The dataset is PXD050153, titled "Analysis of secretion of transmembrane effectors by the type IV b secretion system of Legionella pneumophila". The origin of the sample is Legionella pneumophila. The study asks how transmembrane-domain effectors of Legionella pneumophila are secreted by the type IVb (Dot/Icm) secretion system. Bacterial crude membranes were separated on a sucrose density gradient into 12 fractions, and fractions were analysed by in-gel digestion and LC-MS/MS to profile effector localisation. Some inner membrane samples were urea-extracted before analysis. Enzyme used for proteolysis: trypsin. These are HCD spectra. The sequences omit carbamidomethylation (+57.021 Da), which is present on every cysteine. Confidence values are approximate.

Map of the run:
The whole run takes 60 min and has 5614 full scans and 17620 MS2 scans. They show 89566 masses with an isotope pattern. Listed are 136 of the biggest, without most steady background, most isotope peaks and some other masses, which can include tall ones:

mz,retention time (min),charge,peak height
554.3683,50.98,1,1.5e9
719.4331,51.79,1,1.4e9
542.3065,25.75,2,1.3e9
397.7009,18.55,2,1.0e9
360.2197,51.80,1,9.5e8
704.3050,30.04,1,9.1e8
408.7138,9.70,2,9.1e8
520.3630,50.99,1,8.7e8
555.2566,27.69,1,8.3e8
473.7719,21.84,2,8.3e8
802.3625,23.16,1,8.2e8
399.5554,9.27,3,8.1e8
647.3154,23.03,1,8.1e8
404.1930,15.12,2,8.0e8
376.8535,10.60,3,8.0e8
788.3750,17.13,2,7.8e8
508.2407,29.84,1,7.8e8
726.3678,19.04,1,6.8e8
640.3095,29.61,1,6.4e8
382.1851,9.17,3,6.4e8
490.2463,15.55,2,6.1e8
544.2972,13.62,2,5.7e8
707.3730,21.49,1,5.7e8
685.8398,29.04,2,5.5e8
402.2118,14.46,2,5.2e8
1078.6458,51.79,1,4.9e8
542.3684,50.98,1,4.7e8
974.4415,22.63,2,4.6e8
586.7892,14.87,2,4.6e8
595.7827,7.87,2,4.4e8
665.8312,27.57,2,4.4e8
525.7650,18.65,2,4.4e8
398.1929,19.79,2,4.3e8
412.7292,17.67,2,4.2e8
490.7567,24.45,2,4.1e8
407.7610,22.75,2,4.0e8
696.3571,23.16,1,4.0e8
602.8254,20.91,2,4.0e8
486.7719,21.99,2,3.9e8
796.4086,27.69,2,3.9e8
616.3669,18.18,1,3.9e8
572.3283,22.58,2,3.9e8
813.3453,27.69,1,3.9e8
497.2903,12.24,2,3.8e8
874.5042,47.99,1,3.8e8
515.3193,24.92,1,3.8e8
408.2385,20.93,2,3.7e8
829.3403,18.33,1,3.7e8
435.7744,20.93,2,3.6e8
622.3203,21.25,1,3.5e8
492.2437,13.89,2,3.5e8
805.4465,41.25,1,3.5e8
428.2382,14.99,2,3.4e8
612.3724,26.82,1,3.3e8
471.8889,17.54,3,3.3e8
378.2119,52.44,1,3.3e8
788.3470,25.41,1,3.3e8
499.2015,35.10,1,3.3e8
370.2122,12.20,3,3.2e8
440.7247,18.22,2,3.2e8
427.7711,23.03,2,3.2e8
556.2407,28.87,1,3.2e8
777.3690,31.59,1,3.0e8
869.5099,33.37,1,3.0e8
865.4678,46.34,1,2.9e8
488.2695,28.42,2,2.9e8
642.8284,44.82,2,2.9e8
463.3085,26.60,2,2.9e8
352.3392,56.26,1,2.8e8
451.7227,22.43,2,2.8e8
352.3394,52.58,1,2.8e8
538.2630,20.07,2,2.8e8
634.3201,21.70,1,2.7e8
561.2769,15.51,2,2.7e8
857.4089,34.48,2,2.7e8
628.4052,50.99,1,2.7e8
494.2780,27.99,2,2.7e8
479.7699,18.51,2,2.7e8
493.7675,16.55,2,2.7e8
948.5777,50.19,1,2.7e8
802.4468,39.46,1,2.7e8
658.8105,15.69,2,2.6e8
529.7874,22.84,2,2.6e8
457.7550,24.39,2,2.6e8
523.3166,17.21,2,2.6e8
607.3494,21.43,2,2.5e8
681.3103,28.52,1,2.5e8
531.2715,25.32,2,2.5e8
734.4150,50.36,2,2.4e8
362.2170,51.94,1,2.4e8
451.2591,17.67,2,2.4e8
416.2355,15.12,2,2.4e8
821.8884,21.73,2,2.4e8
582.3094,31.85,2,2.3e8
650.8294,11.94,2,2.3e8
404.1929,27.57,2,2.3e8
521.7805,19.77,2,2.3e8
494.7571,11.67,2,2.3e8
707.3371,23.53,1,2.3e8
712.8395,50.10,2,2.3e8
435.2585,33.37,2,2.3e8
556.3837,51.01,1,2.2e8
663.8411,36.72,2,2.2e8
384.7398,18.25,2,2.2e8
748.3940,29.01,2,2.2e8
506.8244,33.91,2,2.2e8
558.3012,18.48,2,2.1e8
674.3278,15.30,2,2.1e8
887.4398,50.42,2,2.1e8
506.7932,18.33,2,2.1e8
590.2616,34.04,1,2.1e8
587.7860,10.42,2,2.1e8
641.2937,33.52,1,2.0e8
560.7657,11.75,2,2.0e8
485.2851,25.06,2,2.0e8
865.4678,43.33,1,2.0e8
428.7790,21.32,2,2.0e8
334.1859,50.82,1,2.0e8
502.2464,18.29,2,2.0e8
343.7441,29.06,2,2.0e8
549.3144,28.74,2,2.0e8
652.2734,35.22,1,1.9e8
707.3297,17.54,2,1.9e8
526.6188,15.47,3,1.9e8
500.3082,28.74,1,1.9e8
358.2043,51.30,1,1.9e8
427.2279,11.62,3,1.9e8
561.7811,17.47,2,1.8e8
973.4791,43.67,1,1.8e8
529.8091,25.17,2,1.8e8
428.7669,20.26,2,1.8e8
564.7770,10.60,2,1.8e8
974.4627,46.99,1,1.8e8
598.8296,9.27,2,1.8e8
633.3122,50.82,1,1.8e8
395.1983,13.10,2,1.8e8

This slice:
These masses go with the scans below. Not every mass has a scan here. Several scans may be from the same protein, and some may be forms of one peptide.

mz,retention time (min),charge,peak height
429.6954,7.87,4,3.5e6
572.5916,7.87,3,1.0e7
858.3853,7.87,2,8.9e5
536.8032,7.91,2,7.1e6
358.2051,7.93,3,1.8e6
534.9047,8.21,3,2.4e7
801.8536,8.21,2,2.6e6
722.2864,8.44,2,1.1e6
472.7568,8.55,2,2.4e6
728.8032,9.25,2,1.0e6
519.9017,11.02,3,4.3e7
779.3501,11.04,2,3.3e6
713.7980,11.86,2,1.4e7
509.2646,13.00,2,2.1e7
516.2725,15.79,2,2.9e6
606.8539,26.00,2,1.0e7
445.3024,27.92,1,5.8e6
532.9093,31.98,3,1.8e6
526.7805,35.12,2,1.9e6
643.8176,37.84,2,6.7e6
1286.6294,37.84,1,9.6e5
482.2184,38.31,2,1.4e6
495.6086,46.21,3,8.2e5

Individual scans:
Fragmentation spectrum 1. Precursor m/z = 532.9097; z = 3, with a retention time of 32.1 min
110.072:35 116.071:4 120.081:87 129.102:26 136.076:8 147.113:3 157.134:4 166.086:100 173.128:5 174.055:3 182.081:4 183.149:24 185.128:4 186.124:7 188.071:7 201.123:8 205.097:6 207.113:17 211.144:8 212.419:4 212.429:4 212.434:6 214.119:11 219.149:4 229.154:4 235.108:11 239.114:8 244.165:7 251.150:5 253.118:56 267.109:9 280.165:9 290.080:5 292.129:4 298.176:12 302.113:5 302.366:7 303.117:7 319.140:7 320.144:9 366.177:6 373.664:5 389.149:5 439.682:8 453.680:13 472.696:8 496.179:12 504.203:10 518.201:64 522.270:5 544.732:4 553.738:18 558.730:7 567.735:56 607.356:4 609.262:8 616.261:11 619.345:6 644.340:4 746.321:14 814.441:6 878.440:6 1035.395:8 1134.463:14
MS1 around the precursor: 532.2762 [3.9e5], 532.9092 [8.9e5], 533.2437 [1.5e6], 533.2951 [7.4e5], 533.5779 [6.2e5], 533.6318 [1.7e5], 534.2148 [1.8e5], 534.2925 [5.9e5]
Ranked matches:
1) HENDLHCEVPISF: high, 99%
Protein: Chaperone protein DnaJ (dnaJ, P50025)
Peaks accounted for: 110.072: imm(H), 120.081: imm(F), 166.086: y1, 173.128: int. IS-CO, 183.149: int. PI-CO, 201.123: int. IS, 211.144: int. PI, 235.108: y2-H2O, 239.114: a2, 251.150: int. LH, 253.118: y2, 267.109: b2, 280.165: int. PIS-H2O, 290.080: int. CE, 298.176: int. PIS, 366.177: int. DLH, 373.664: b6 2+, 389.149: int. CEV, 453.680: b7 2+, 496.179: b4, 518.201: b8 2+, 558.730: b9-H2O 2+, 567.735: b9 2+, 609.262: b5, 616.261: b10 2+, 746.321: b6, 1035.395: b8, 1134.463: b9

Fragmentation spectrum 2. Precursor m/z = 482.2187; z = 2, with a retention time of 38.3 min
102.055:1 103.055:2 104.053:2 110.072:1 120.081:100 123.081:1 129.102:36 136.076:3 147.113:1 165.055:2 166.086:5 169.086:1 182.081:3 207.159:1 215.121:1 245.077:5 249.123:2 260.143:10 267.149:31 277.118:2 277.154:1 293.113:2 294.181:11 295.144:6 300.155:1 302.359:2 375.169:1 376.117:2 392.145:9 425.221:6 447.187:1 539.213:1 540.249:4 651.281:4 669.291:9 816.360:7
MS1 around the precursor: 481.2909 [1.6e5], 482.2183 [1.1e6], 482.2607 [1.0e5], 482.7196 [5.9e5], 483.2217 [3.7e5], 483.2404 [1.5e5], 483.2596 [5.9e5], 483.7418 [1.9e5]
Ranked matches:
1) FFEDMKF: high, 99%
Protein: Chaperone protein DnaJ (dnaJ, P50025)
Peaks accounted for: 102.055: imm(E), 104.053: imm(M), 120.081: imm(F), 166.086: y1, 245.077: int. ED, 249.123: int. FE-CO, 260.143: int. MK, 267.149: a2, 277.118: int. FE, 277.154: y2-NH3, 294.181: y2, 295.144: b2, 375.169: int. DMK, 376.117: int. EDM, 392.145: int. FED, 425.221: y3, 539.213: b4, 540.249: y4, 651.281: y5-H2O, 669.291: y5, 816.360: y6

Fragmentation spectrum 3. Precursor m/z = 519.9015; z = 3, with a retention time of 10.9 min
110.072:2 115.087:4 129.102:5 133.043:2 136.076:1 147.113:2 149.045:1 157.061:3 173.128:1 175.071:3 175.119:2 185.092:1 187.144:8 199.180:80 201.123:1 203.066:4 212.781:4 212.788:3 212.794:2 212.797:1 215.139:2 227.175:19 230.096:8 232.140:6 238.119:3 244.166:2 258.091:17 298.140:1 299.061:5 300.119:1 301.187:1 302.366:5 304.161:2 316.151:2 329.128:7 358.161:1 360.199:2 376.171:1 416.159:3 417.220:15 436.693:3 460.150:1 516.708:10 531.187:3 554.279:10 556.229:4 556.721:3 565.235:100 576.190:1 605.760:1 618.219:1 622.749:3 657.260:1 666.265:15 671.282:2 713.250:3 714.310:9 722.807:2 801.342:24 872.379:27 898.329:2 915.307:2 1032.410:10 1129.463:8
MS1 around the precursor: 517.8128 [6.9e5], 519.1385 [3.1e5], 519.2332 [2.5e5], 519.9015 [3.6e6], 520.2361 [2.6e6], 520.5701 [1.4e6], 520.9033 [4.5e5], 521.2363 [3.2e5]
Ranked matches:
1) IISDPCASCHGQGR: high, 99%
Protein: Chaperone protein DnaJ (dnaJ, P50025)
Peaks accounted for: 110.072: imm(H), 133.043: imm(C(cam)), 173.128: int. IS-CO, 175.071: int. SD-CO, 175.119: y1, 199.180: a2, 201.123: int. IS, 203.066: int. SD, 227.175: b2, 230.096: int. PC-CO, 232.140: y2, 258.091: int. PC, 298.140: int. ISD-H2O, 300.119: int. SDP, 316.151: int. ISD, 329.128: int. PCA, 360.199: y3, 416.159: int. PCAS, 417.220: y4, 436.693: y8 2+, 460.150: int. SDPC, 516.708: y9 2+, 554.279: y5, 556.229: y10-H2O 2+, 556.721: y10-NH3 2+, 565.235: y10 2+, 576.190: int. PCASC, 622.749: y11 2+, 657.260: y12-H2O 2+, 666.265: y12 2+, 713.250: int. PCASCH, 714.310: y6, 722.807: y13 2+, 801.342: y7, 872.379: y8, 1032.410: y9, 1129.463: y10

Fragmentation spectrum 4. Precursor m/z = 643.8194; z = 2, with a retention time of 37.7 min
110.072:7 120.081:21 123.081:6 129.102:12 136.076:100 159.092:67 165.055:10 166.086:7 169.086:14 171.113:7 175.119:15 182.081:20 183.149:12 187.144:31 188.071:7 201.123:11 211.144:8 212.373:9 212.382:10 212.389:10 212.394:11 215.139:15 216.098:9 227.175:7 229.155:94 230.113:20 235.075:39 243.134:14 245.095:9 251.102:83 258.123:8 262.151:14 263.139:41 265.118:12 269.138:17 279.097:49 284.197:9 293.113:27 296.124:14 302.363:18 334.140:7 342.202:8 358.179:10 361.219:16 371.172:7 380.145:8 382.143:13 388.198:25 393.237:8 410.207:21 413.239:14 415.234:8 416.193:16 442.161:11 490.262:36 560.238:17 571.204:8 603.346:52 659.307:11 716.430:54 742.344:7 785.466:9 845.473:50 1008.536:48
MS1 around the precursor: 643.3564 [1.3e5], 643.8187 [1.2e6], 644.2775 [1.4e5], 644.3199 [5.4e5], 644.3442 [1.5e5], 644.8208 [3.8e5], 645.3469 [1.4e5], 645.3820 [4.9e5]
Ranked matches:
1) DYYELLEVSR: high, 99%
Protein: Chaperone protein DnaJ (dnaJ, P50025)
Peaks accounted for: 136.076: imm(Y), 175.119: y1, 251.102: a2, 262.151: y2, 279.097: b2, 342.202: int. LEV, 361.219: y3, 442.161: b3, 490.262: y4, 571.204: b4, 603.346: y5, 716.430: y6, 845.473: y7, 1008.536: y8

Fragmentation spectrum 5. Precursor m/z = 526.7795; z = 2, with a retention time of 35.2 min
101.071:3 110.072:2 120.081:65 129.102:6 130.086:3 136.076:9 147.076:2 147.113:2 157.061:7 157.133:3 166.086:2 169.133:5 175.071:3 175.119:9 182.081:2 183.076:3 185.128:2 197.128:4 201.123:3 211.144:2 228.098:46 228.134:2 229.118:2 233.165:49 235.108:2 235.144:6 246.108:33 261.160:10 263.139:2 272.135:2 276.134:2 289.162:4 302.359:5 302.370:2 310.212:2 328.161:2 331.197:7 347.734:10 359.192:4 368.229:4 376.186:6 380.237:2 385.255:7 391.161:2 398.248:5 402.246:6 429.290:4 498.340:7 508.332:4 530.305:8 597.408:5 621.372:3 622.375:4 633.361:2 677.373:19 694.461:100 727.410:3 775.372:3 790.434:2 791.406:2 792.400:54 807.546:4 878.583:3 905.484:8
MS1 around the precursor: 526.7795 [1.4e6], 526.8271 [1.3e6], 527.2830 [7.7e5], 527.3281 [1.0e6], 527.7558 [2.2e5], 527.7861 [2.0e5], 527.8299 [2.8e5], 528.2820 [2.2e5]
Ranked matches:
1) FLDFQINR: high, 99%
Protein: Efflux RND transporter permease subunit (JBJ86_13820, A0AAN5PIV8)
Peaks accounted for: 101.071: imm(Q), 120.081: imm(F), 175.119: y1, 201.123: int. LD-CO, 228.134: int. IN, 229.118: int. LD, 233.165: a2, 261.160: b2, 272.135: y2-NH3, 276.134: int. FQ, 289.162: y2, 376.186: b3, 391.161: int. DFQ, 402.246: y3, 530.305: y4, 677.373: y5, 775.372: y6-NH3, 792.400: y6, 905.484: y7

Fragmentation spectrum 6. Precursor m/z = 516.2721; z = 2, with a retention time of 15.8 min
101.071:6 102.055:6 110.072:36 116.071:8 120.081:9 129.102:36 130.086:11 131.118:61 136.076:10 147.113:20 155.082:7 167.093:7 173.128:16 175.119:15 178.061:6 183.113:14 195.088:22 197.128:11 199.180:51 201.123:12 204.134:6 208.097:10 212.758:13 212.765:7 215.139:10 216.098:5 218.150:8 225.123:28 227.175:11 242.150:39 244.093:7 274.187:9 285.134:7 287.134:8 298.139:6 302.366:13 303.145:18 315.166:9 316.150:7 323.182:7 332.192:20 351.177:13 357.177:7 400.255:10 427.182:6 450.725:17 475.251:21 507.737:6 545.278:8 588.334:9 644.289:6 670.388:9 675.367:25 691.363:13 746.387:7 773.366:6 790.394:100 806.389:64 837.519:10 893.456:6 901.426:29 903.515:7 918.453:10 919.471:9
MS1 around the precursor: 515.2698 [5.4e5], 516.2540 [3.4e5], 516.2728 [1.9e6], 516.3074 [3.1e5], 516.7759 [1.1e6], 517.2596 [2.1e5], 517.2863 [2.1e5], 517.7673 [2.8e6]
Ranked matches:
1) LQDSLE[Methyl]NAK: fairly high, 90%
Protein: Chaperone protein DnaJ (dnaJ, P50025)
Peaks accounted for: 101.071: imm(Q), 129.102: y1-H2O, 130.086: y1-NH3, 147.113: y1, 201.123: y2-NH3, 218.150: y2, 225.123: b2-NH3, 242.150: b2, 298.139: int. DSL-H2O, 315.166: y3-NH3, 316.150: int. DSL, 332.192: y3, 357.177: b3, 427.182: b4-NH3, 450.725: y8-H2O 2+, 475.251: y4, 588.334: y5, 675.367: y6, 773.366: y7-NH3, 790.394: y7, 901.426: y8-NH3, 918.453: y8

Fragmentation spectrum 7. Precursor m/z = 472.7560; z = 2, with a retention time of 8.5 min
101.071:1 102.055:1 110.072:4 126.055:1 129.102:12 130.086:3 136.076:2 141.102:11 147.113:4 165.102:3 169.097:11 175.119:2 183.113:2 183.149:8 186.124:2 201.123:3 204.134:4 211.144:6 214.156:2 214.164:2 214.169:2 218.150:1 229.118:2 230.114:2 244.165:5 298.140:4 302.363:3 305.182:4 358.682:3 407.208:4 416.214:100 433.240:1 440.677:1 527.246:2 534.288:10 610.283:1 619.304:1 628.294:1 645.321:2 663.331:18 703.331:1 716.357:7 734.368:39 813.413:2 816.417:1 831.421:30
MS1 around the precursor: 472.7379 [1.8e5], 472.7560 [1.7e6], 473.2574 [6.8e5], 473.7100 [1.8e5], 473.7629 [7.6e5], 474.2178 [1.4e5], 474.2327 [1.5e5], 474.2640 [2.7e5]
Ranked matches:
1) IPAETQTGK: high, 99%
Protein: Chaperone protein DnaJ (dnaJ, P50025)
Peaks accounted for: 101.071: imm(Q), 102.055: imm(E), 129.102: y1-H2O, 130.086: y1-NH3, 141.102: int. PA-CO, 147.113: y1, 169.097: int. PA, 183.149: a2, 186.124: y2-H2O, 204.134: y2, 211.144: b2, 230.114: int. TQ, 298.140: int. PAE, 305.182: y3, 358.682: y7-H2O 2+, 407.208: y8-H2O 2+, 416.214: y8 2+, 433.240: y4, 527.246: int. PAETQ, 534.288: y5, 628.294: int. PAETQT, 645.321: y6-H2O, 663.331: y6, 716.357: y7-H2O, 734.368: y7, 813.413: y8-H2O, 831.421: y8

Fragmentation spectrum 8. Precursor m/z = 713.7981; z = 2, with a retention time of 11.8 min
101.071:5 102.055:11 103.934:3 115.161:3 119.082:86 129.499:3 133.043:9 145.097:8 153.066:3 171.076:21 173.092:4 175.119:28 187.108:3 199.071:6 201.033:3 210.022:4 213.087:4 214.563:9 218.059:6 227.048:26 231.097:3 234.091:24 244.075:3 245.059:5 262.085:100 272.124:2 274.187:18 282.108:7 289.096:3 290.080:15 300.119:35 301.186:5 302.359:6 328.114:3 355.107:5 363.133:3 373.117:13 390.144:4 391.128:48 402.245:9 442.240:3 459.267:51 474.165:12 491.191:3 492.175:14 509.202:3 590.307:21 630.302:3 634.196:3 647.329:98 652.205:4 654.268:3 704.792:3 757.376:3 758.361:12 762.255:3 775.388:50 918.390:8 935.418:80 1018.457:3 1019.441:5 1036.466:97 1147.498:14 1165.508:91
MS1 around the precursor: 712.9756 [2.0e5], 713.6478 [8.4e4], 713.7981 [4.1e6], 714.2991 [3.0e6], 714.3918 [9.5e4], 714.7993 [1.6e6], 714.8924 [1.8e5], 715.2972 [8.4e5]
Ranked matches:
1) TCETCQGMGQVR: high, 99%
Protein: Chaperone protein DnaJ (dnaJ, P50025)
Peaks accounted for: 101.071: imm(Q), 102.055: imm(E), 133.043: imm(C(cam)), 175.119: y1, 213.087: int. ET-H2O, 231.097: int. ET, 234.091: a2, 244.075: b2-H2O, 262.085: b2, 274.187: y2, 289.096: int. CQ, 290.080: int. CE, 363.133: a3, 373.117: b3-H2O, 390.144: int. TCQ, 391.128: b3, 402.245: y3, 442.240: y4-NH3, 459.267: y4, 474.165: b4-H2O, 492.175: b4, 590.307: y5, 630.302: y6-NH3, 634.196: b5-H2O, 647.329: y6, 652.205: b5, 654.268: y11-H2O 2+, 704.792: prec-H2O 2+, 758.361: y7-NH3, 762.255: b6-H2O, 775.388: y7, 918.390: y8-NH3, 935.418: y8, 1018.457: y9-H2O, 1019.441: y9-NH3, 1036.466: y9, 1147.498: y10-H2O, 1165.508: y10

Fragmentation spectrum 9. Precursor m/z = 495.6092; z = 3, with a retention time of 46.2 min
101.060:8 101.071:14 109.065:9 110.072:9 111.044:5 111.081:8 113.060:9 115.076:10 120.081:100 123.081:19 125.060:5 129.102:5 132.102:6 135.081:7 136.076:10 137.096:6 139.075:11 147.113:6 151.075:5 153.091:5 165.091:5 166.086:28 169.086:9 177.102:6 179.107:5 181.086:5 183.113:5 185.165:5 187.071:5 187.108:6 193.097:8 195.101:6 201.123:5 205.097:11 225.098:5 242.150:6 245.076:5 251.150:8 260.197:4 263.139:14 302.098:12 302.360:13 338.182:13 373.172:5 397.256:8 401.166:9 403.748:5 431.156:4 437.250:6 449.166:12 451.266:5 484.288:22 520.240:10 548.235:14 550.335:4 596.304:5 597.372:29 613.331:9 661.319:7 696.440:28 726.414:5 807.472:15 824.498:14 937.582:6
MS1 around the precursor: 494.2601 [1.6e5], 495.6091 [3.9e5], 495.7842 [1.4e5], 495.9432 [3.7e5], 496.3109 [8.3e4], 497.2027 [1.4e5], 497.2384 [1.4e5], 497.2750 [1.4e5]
Ranked matches:
1) FGEDVLQVISHIK: high, 99%
Protein: Efflux RND transporter permease subunit (JBJ86_13820, A0AAN5PIV8)
Peaks accounted for: 101.071: imm(Q), 110.072: imm(H), 120.081: imm(F), 129.102: y1-H2O, 147.113: y1, 177.102: a2, 183.113: int. IS-H2O, 187.071: int. GE, 201.123: int. IS, 205.097: b2, 225.098: int. SH, 242.150: int. LQ, 245.076: int. ED, 251.150: int. HI, 260.197: y2, 302.098: int. GED, 338.182: int. ISH, 397.256: y3, 401.166: int. GEDV, 403.748: y7-H2O 2+, 431.156: b4-H2O, 437.250: int. VISH, 449.166: b4, 451.266: int. ISHI, 484.288: y4, 520.240: a5, 548.235: b5, 597.372: y5, 661.319: b6, 696.440: y6, 807.472: y7-NH3, 824.498: y7, 937.582: y8

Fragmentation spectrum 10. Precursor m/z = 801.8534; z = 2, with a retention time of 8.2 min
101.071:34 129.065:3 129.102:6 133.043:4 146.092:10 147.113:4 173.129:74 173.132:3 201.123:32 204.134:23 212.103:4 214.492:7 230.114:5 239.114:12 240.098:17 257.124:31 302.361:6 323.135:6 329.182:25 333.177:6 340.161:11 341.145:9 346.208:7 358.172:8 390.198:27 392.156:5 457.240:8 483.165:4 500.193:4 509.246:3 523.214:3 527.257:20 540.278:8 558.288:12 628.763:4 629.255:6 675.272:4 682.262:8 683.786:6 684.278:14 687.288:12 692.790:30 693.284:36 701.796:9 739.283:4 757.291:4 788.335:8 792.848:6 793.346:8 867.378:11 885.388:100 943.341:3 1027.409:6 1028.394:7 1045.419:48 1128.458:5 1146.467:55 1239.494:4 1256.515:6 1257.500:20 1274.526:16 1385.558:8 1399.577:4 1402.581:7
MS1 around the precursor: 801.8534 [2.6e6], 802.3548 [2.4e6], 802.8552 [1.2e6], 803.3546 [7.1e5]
Ranked matches:
1) SIQQTCPTCHGEGK: high, 99%
Protein: Chaperone protein DnaJ (dnaJ, P50025)
Peaks accounted for: 101.071: imm(Q), 129.102: y1-H2O, 133.043: imm(C(cam)), 147.113: y1, 173.129: a2, 201.123: b2, 204.134: y2, 212.103: int. QT-H2O, 230.114: int. QT, 257.124: int. QQ, 329.182: b3, 333.177: y3, 340.161: int. QQT-H2O, 358.172: int. QQT, 390.198: y4, 457.240: b4, 509.246: y5-H2O, 523.214: y9 2+, 527.257: y5, 540.278: b5-H2O, 558.288: b5, 628.763: y11-H2O 2+, 629.255: y11-NH3 2+, 682.262: int. PTCHGE, 687.288: y6, 692.790: y12-H2O 2+, 693.284: y12-NH3 2+, 701.796: y12 2+, 788.335: y7, 792.848: prec-H2O 2+, 793.346: prec-NH3 2+, 867.378: y8-H2O, 885.388: y8, 1027.409: y9-H2O, 1028.394: y9-NH3, 1045.419: y9, 1128.458: y10-H2O, 1146.467: y10, 1256.515: y11-H2O, 1257.500: y11-NH3, 1274.526: y11, 1385.558: y12-NH3, 1399.577: b12, 1402.581: y12

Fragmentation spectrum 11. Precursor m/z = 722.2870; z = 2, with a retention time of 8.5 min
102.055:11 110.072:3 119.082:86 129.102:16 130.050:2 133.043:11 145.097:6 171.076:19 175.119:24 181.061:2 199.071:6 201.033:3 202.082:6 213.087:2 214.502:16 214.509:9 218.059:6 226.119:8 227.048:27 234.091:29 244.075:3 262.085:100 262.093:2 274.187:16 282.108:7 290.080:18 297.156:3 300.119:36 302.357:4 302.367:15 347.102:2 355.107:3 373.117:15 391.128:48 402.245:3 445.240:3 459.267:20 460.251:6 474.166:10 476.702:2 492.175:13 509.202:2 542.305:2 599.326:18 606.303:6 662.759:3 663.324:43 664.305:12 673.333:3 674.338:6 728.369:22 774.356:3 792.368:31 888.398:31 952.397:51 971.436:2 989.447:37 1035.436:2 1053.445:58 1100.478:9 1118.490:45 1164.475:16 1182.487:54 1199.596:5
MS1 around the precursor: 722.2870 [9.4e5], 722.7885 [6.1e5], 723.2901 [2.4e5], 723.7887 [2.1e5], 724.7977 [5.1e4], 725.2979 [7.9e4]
Relative to scan 8, the neutral mass is about 16.98 Da heavier. Recurring here: that scan's b2, b3, b4, y1, y2, y3 and y4. Shifted by that mass: scan 8's y7 to 792.368, y8 to 952.397, y9 to 1053.445, y10 to 1182.487.
Ranked matches:
1) TCETCQ[Deamidated]GM[Oxidation]GQVR: high, 99%
Protein: Chaperone protein DnaJ (dnaJ, P50025)
Peaks accounted for: 102.055: imm(E), 133.043: imm(C(cam)), 175.119: y1, 234.091: a2, 244.075: b2-H2O, 262.085: b2, 274.187: y2, 290.080: int. CE, 347.102: int. CQ[Deamidated]G, 373.117: b3-H2O, 391.128: b3, 402.245: y3, 459.267: y4, 474.166: b4-H2O, 476.702: y8 2+, 492.175: b4, 542.305: y5-CH4SO, 599.326: y6-CH4SO, 606.303: y5, 662.759: y11-H2O 2+, 663.324: y6, 728.369: y7-CH4SO, 792.368: y7, 888.398: y8-CH4SO, 952.397: y8, 989.447: y9-CH4SO, 1035.436: y9-H2O, 1053.445: y9, 1118.490: y10-CH4SO, 1164.475: y10-H2O, 1182.487: y10

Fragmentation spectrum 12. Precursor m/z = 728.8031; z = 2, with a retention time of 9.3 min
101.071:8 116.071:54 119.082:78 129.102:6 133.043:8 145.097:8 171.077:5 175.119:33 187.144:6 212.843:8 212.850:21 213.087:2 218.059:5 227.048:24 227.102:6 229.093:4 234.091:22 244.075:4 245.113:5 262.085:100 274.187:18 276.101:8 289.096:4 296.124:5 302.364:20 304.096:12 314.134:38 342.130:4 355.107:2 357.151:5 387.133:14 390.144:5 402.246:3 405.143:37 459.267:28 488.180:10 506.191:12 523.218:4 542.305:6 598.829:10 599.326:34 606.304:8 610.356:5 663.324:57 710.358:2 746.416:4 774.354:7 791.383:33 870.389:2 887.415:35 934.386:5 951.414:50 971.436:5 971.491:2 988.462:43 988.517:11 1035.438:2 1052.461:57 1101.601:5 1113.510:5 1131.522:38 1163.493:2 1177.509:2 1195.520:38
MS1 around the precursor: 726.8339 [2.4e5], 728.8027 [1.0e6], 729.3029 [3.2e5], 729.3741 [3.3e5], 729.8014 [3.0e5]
Relative to scan 11, this peptide measures about 13.03 Da heavier. Shared peaks include scan 11's b2, y1, y2, y3, y4, y5 and y6. Shifted by that mass: that scan's y10 to 1195.520.
Ranked matches:
1) TCE[Methyl]TCQGM[Oxidation]GQVR: fairly high, 90%
Protein: Chaperone protein DnaJ (dnaJ, P50025)
Peaks accounted for: 101.071: imm(Q), 133.043: imm(C(cam)), 175.119: y1, 227.102: int. E[Methyl]T-H2O, 234.091: a2, 244.075: b2-H2O, 245.113: int. E[Methyl]T, 262.085: b2, 274.187: y2, 276.101: int. CE[Methyl]-CO, 289.096: int. CQ, 304.096: int. CE[Methyl], 387.133: b3-H2O, 390.144: int. TCQ, 402.246: y3, 405.143: b3, 459.267: y4, 488.180: b4-H2O, 506.191: b4, 542.305: y5-CH4SO, 599.326: y6-CH4SO, 606.304: y5, 663.324: y6, 774.354: y7-NH3, 791.383: y7, 887.415: y8-CH4SO, 934.386: y8-NH3, 951.414: y8, 988.462: y9-CH4SO, 1035.438: y9-NH3, 1052.461: y9, 1131.522: y10-CH4SO, 1177.509: y10-H2O, 1195.520: y10

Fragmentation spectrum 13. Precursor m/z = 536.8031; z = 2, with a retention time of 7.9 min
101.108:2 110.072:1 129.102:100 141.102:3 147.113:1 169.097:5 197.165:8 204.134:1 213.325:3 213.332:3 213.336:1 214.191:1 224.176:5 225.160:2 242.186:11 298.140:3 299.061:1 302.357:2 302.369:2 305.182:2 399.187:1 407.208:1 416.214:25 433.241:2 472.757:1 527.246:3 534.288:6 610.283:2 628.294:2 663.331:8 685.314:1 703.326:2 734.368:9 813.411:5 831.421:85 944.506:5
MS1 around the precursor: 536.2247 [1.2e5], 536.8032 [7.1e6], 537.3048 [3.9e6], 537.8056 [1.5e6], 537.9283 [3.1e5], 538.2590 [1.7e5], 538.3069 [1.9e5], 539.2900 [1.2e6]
Against scan 7, this peptide measures about 128.09 Da heavier. Recurring here: scan 7's y2, y3, y4, y5, y6, y7, y8 and y8 2+.
Ranked matches:
1) KIPAETQTGK: high, 99%
Protein: Chaperone protein DnaJ (dnaJ, P50025)
Peaks accounted for: 101.108: a1, 129.102: y1-H2O, 141.102: int. PA-CO, 147.113: y1, 169.097: int. PA, 204.134: y2, 214.191: a2, 224.176: b2-H2O, 225.160: b2-NH3, 242.186: b2, 298.140: int. PAE, 305.182: y3, 399.187: int. PAET, 407.208: y8-H2O 2+, 416.214: y8 2+, 433.241: y4, 472.757: y9 2+, 527.246: int. PAETQ, 534.288: y5, 628.294: int. PAETQT, 663.331: y6, 734.368: y7, 813.411: y8-H2O, 831.421: y8, 944.506: y9

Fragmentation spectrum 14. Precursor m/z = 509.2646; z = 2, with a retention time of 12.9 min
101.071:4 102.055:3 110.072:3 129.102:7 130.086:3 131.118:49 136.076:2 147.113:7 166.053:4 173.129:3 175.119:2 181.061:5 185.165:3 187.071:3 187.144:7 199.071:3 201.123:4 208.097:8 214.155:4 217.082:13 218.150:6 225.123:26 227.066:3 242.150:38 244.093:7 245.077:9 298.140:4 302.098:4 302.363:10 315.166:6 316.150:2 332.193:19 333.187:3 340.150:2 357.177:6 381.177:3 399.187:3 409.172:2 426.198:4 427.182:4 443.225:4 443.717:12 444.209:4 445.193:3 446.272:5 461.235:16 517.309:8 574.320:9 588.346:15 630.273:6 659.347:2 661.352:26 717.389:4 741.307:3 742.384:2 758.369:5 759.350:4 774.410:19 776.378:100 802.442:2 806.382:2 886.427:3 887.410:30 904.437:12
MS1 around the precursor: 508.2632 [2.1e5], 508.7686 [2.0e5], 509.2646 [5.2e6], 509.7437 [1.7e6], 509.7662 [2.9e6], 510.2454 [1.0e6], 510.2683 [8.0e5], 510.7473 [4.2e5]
Compared with scan 6, this peptide measures about 14.02 Da lighter. The peaks in common include that scan's b2, b3, y1, y2 and y3. Shifted by that mass: scan 6's y4 to 461.235, y5 to 574.320, y6 to 661.352, y7 to 776.378, y8 to 904.437.
Ranked matches:
1) LQDSLENAK: high, 99%
Protein: Chaperone protein DnaJ (dnaJ, P50025)
Peaks accounted for: 101.071: imm(Q), 102.055: imm(E), 129.102: y1-H2O, 130.086: y1-NH3, 147.113: y1, 201.123: y2-NH3, 214.155: a2, 218.150: y2, 225.123: b2-NH3, 242.150: b2, 244.093: int. QD, 298.140: int. DSL-H2O, 315.166: y3-NH3, 316.150: int. DSL, 332.193: y3, 340.150: b3-NH3, 357.177: b3, 426.198: b4-H2O, 427.182: b4-NH3, 443.225: y4-H2O, 443.717: y8-H2O 2+, 444.209: b4, 445.193: int. DSLE, 461.235: y4, 574.320: y5, 661.352: y6, 758.369: y7-H2O, 759.350: y7-NH3, 776.378: y7, 886.427: y8-H2O, 887.410: y8-NH3, 904.437: y8

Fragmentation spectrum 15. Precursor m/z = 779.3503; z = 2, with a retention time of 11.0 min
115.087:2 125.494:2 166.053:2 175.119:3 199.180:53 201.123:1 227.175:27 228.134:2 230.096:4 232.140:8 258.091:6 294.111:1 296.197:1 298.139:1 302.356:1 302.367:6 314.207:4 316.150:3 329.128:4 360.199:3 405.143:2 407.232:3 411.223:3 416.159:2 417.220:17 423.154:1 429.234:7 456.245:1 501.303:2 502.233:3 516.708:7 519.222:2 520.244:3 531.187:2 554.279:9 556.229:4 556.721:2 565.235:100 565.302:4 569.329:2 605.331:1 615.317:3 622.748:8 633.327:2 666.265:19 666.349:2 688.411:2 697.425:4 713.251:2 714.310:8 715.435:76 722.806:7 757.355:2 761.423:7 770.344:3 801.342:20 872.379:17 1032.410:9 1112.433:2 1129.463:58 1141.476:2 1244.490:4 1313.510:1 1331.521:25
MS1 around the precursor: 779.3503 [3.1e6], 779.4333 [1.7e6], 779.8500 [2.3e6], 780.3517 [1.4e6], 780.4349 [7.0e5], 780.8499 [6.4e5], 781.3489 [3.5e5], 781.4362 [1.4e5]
Same neutral mass as scan 3, in a different charge state and at about the same time. The peaks in common include scan 3's y8, y9, y9 2+, y10, y10 2+, y11 2+, y12 2+ and y13 2+.
Ranked matches:
1) IISDPCASCHGQGR: high, 99%
Protein: Chaperone protein DnaJ (dnaJ, P50025)
Peaks accounted for: 175.119: y1, 199.180: a2, 201.123: int. IS, 227.175: b2, 230.096: int. PC-CO, 232.140: y2, 258.091: int. PC, 296.197: b3-H2O, 298.139: int. ISD-H2O, 314.207: b3, 316.150: int. ISD, 329.128: int. PCA, 360.199: y3, 411.223: b4-H2O, 416.159: int. PCAS, 417.220: y4, 429.234: b4, 516.708: y9 2+, 554.279: y5, 556.229: y10-H2O 2+, 556.721: y10-NH3 2+, 565.235: y10 2+, 622.748: y11 2+, 666.265: y12 2+, 713.251: int. PCASCH, 714.310: y6, 722.806: y13 2+, 757.355: b7, 770.344: prec-H2O 2+, 801.342: y7, 872.379: y8, 1032.410: y9, 1112.433: y10-NH3, 1129.463: y10, 1141.476: b10, 1244.490: y11, 1313.510: y12-H2O, 1331.521: y12

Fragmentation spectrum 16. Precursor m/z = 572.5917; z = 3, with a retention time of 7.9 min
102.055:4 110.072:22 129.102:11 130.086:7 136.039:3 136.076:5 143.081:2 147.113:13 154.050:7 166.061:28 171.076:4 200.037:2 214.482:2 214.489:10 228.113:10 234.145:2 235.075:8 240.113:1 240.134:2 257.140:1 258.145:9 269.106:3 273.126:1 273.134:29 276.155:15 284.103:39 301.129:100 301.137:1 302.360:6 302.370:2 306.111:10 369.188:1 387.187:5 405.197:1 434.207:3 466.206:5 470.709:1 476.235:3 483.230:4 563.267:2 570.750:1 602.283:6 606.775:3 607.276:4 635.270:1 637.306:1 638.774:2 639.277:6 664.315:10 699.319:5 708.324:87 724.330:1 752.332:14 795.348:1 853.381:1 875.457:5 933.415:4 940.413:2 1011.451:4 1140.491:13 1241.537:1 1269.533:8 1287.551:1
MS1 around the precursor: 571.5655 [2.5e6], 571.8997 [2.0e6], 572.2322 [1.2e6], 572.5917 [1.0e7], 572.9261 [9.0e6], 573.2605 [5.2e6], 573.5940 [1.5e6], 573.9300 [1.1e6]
Ranked matches:
1) YHPDRNPGDTSAEEK: high, 99%
Protein: Chaperone protein DnaJ (dnaJ, P50025)
Peaks accounted for: 102.055: imm(E), 110.072: imm(H), 129.102: y1-H2O, 130.086: y1-NH3, 136.076: imm(Y), 147.113: y1, 258.145: y2-H2O, 273.134: a2, 276.155: y2, 301.129: b2, 369.188: int. PDR, 387.187: y3-H2O, 405.197: y3, 476.235: y4, 483.230: int. PDRN, 563.267: y5, 602.283: y11 2+, 637.306: int. PDRNPG, 664.315: y6, 699.319: y13-H2O 2+, 708.324: y13 2+, 933.415: y9

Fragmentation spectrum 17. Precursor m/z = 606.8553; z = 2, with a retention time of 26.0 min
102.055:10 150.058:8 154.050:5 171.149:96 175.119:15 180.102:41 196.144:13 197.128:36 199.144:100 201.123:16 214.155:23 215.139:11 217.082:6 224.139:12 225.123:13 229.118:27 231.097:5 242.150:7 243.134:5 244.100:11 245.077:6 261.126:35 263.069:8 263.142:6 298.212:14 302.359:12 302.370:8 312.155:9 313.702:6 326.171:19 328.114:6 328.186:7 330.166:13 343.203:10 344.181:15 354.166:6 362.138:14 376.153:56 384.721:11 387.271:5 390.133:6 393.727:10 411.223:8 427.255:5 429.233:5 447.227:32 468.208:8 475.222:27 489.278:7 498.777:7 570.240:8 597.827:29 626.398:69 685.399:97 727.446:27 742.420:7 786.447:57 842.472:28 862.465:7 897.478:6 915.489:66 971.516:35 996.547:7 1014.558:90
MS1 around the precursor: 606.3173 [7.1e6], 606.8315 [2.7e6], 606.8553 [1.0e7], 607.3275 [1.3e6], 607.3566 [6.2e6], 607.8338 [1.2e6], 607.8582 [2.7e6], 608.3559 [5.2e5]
Ranked matches:
1) VVVETPVNLSR: fairly high, 90%
Protein: Chaperone protein DnaJ (dnaJ, P50025)
Peaks accounted for: 102.055: imm(E), 171.149: a2, 175.119: y1, 197.128: int. PV, 199.144: b2, 201.123: int. LS, 229.118: int. VE, 231.097: int. ET, 298.212: b3, 312.155: int. VET-H2O, 328.186: int. VVE, 330.166: int. VET, 343.203: y6 2+, 384.721: y7-H2O 2+, 393.727: y7 2+, 427.255: b4, 429.233: int. VVET, 489.278: y4, 498.777: y9-H2O 2+, 685.399: y6, 786.447: y7, 897.478: y8-H2O, 915.489: y8, 996.547: y9-H2O, 1014.558: y9

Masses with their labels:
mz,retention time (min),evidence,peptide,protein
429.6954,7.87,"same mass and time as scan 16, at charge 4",YHPDRNPGDTSAEEK,dnaJ
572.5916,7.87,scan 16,YHPDRNPGDTSAEEK,dnaJ
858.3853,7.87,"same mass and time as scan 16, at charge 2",YHPDRNPGDTSAEEK,dnaJ
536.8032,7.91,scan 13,KIPAETQTGK,dnaJ
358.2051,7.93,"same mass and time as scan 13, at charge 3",KIPAETQTGK,dnaJ
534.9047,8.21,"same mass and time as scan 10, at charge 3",SIQQTCPTCHGEGK,dnaJ
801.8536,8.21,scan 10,SIQQTCPTCHGEGK,dnaJ
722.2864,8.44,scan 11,TCETCQ[Deamidated]GM[Oxidation]GQVR,dnaJ
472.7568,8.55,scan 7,IPAETQTGK,dnaJ
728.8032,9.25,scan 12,TCE[Methyl]TCQGM[Oxidation]GQVR,dnaJ
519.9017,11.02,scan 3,IISDPCASCHGQGR,dnaJ
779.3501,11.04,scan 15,IISDPCASCHGQGR,dnaJ
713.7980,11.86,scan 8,TCETCQGMGQVR,dnaJ
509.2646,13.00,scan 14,LQDSLENAK,dnaJ
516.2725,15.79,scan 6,LQDSLE[Methyl]NAK,dnaJ
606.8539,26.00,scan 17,VVVETPVNLSR,dnaJ
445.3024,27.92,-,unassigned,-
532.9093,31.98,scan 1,HENDLHCEVPISF,dnaJ
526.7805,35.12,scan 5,FLDFQINR,Efflux RND transporter permease subunit (A0AAN5PIV8)
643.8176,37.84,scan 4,DYYELLEVSR,dnaJ
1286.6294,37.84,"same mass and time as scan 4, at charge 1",DYYELLEVSR,dnaJ
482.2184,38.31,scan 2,FFEDMKF,dnaJ
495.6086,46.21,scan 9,FGEDVLQVISHIK,Efflux RND transporter permease subunit (A0AAN5PIV8)

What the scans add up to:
- Scans 1, 2, 3, 4, 6, 7, 8, 10, 11, 12, 13, 14, 15, 16 and 17: 11 peptides of Chaperone protein DnaJ (dnaJ, P50025). These scans cover residues 5-14, 32-46, 164-175, 182-209, 263-275, 296-305, 329-339, 348-356 and 373-379 of its 379 residues.
- Scans 5 and 9: 2 peptides of Efflux RND transporter permease subunit (JBJ86_13820, A0AAN5PIV8). These scans cover residues 293-305 and 718-725 of its 1042 residues.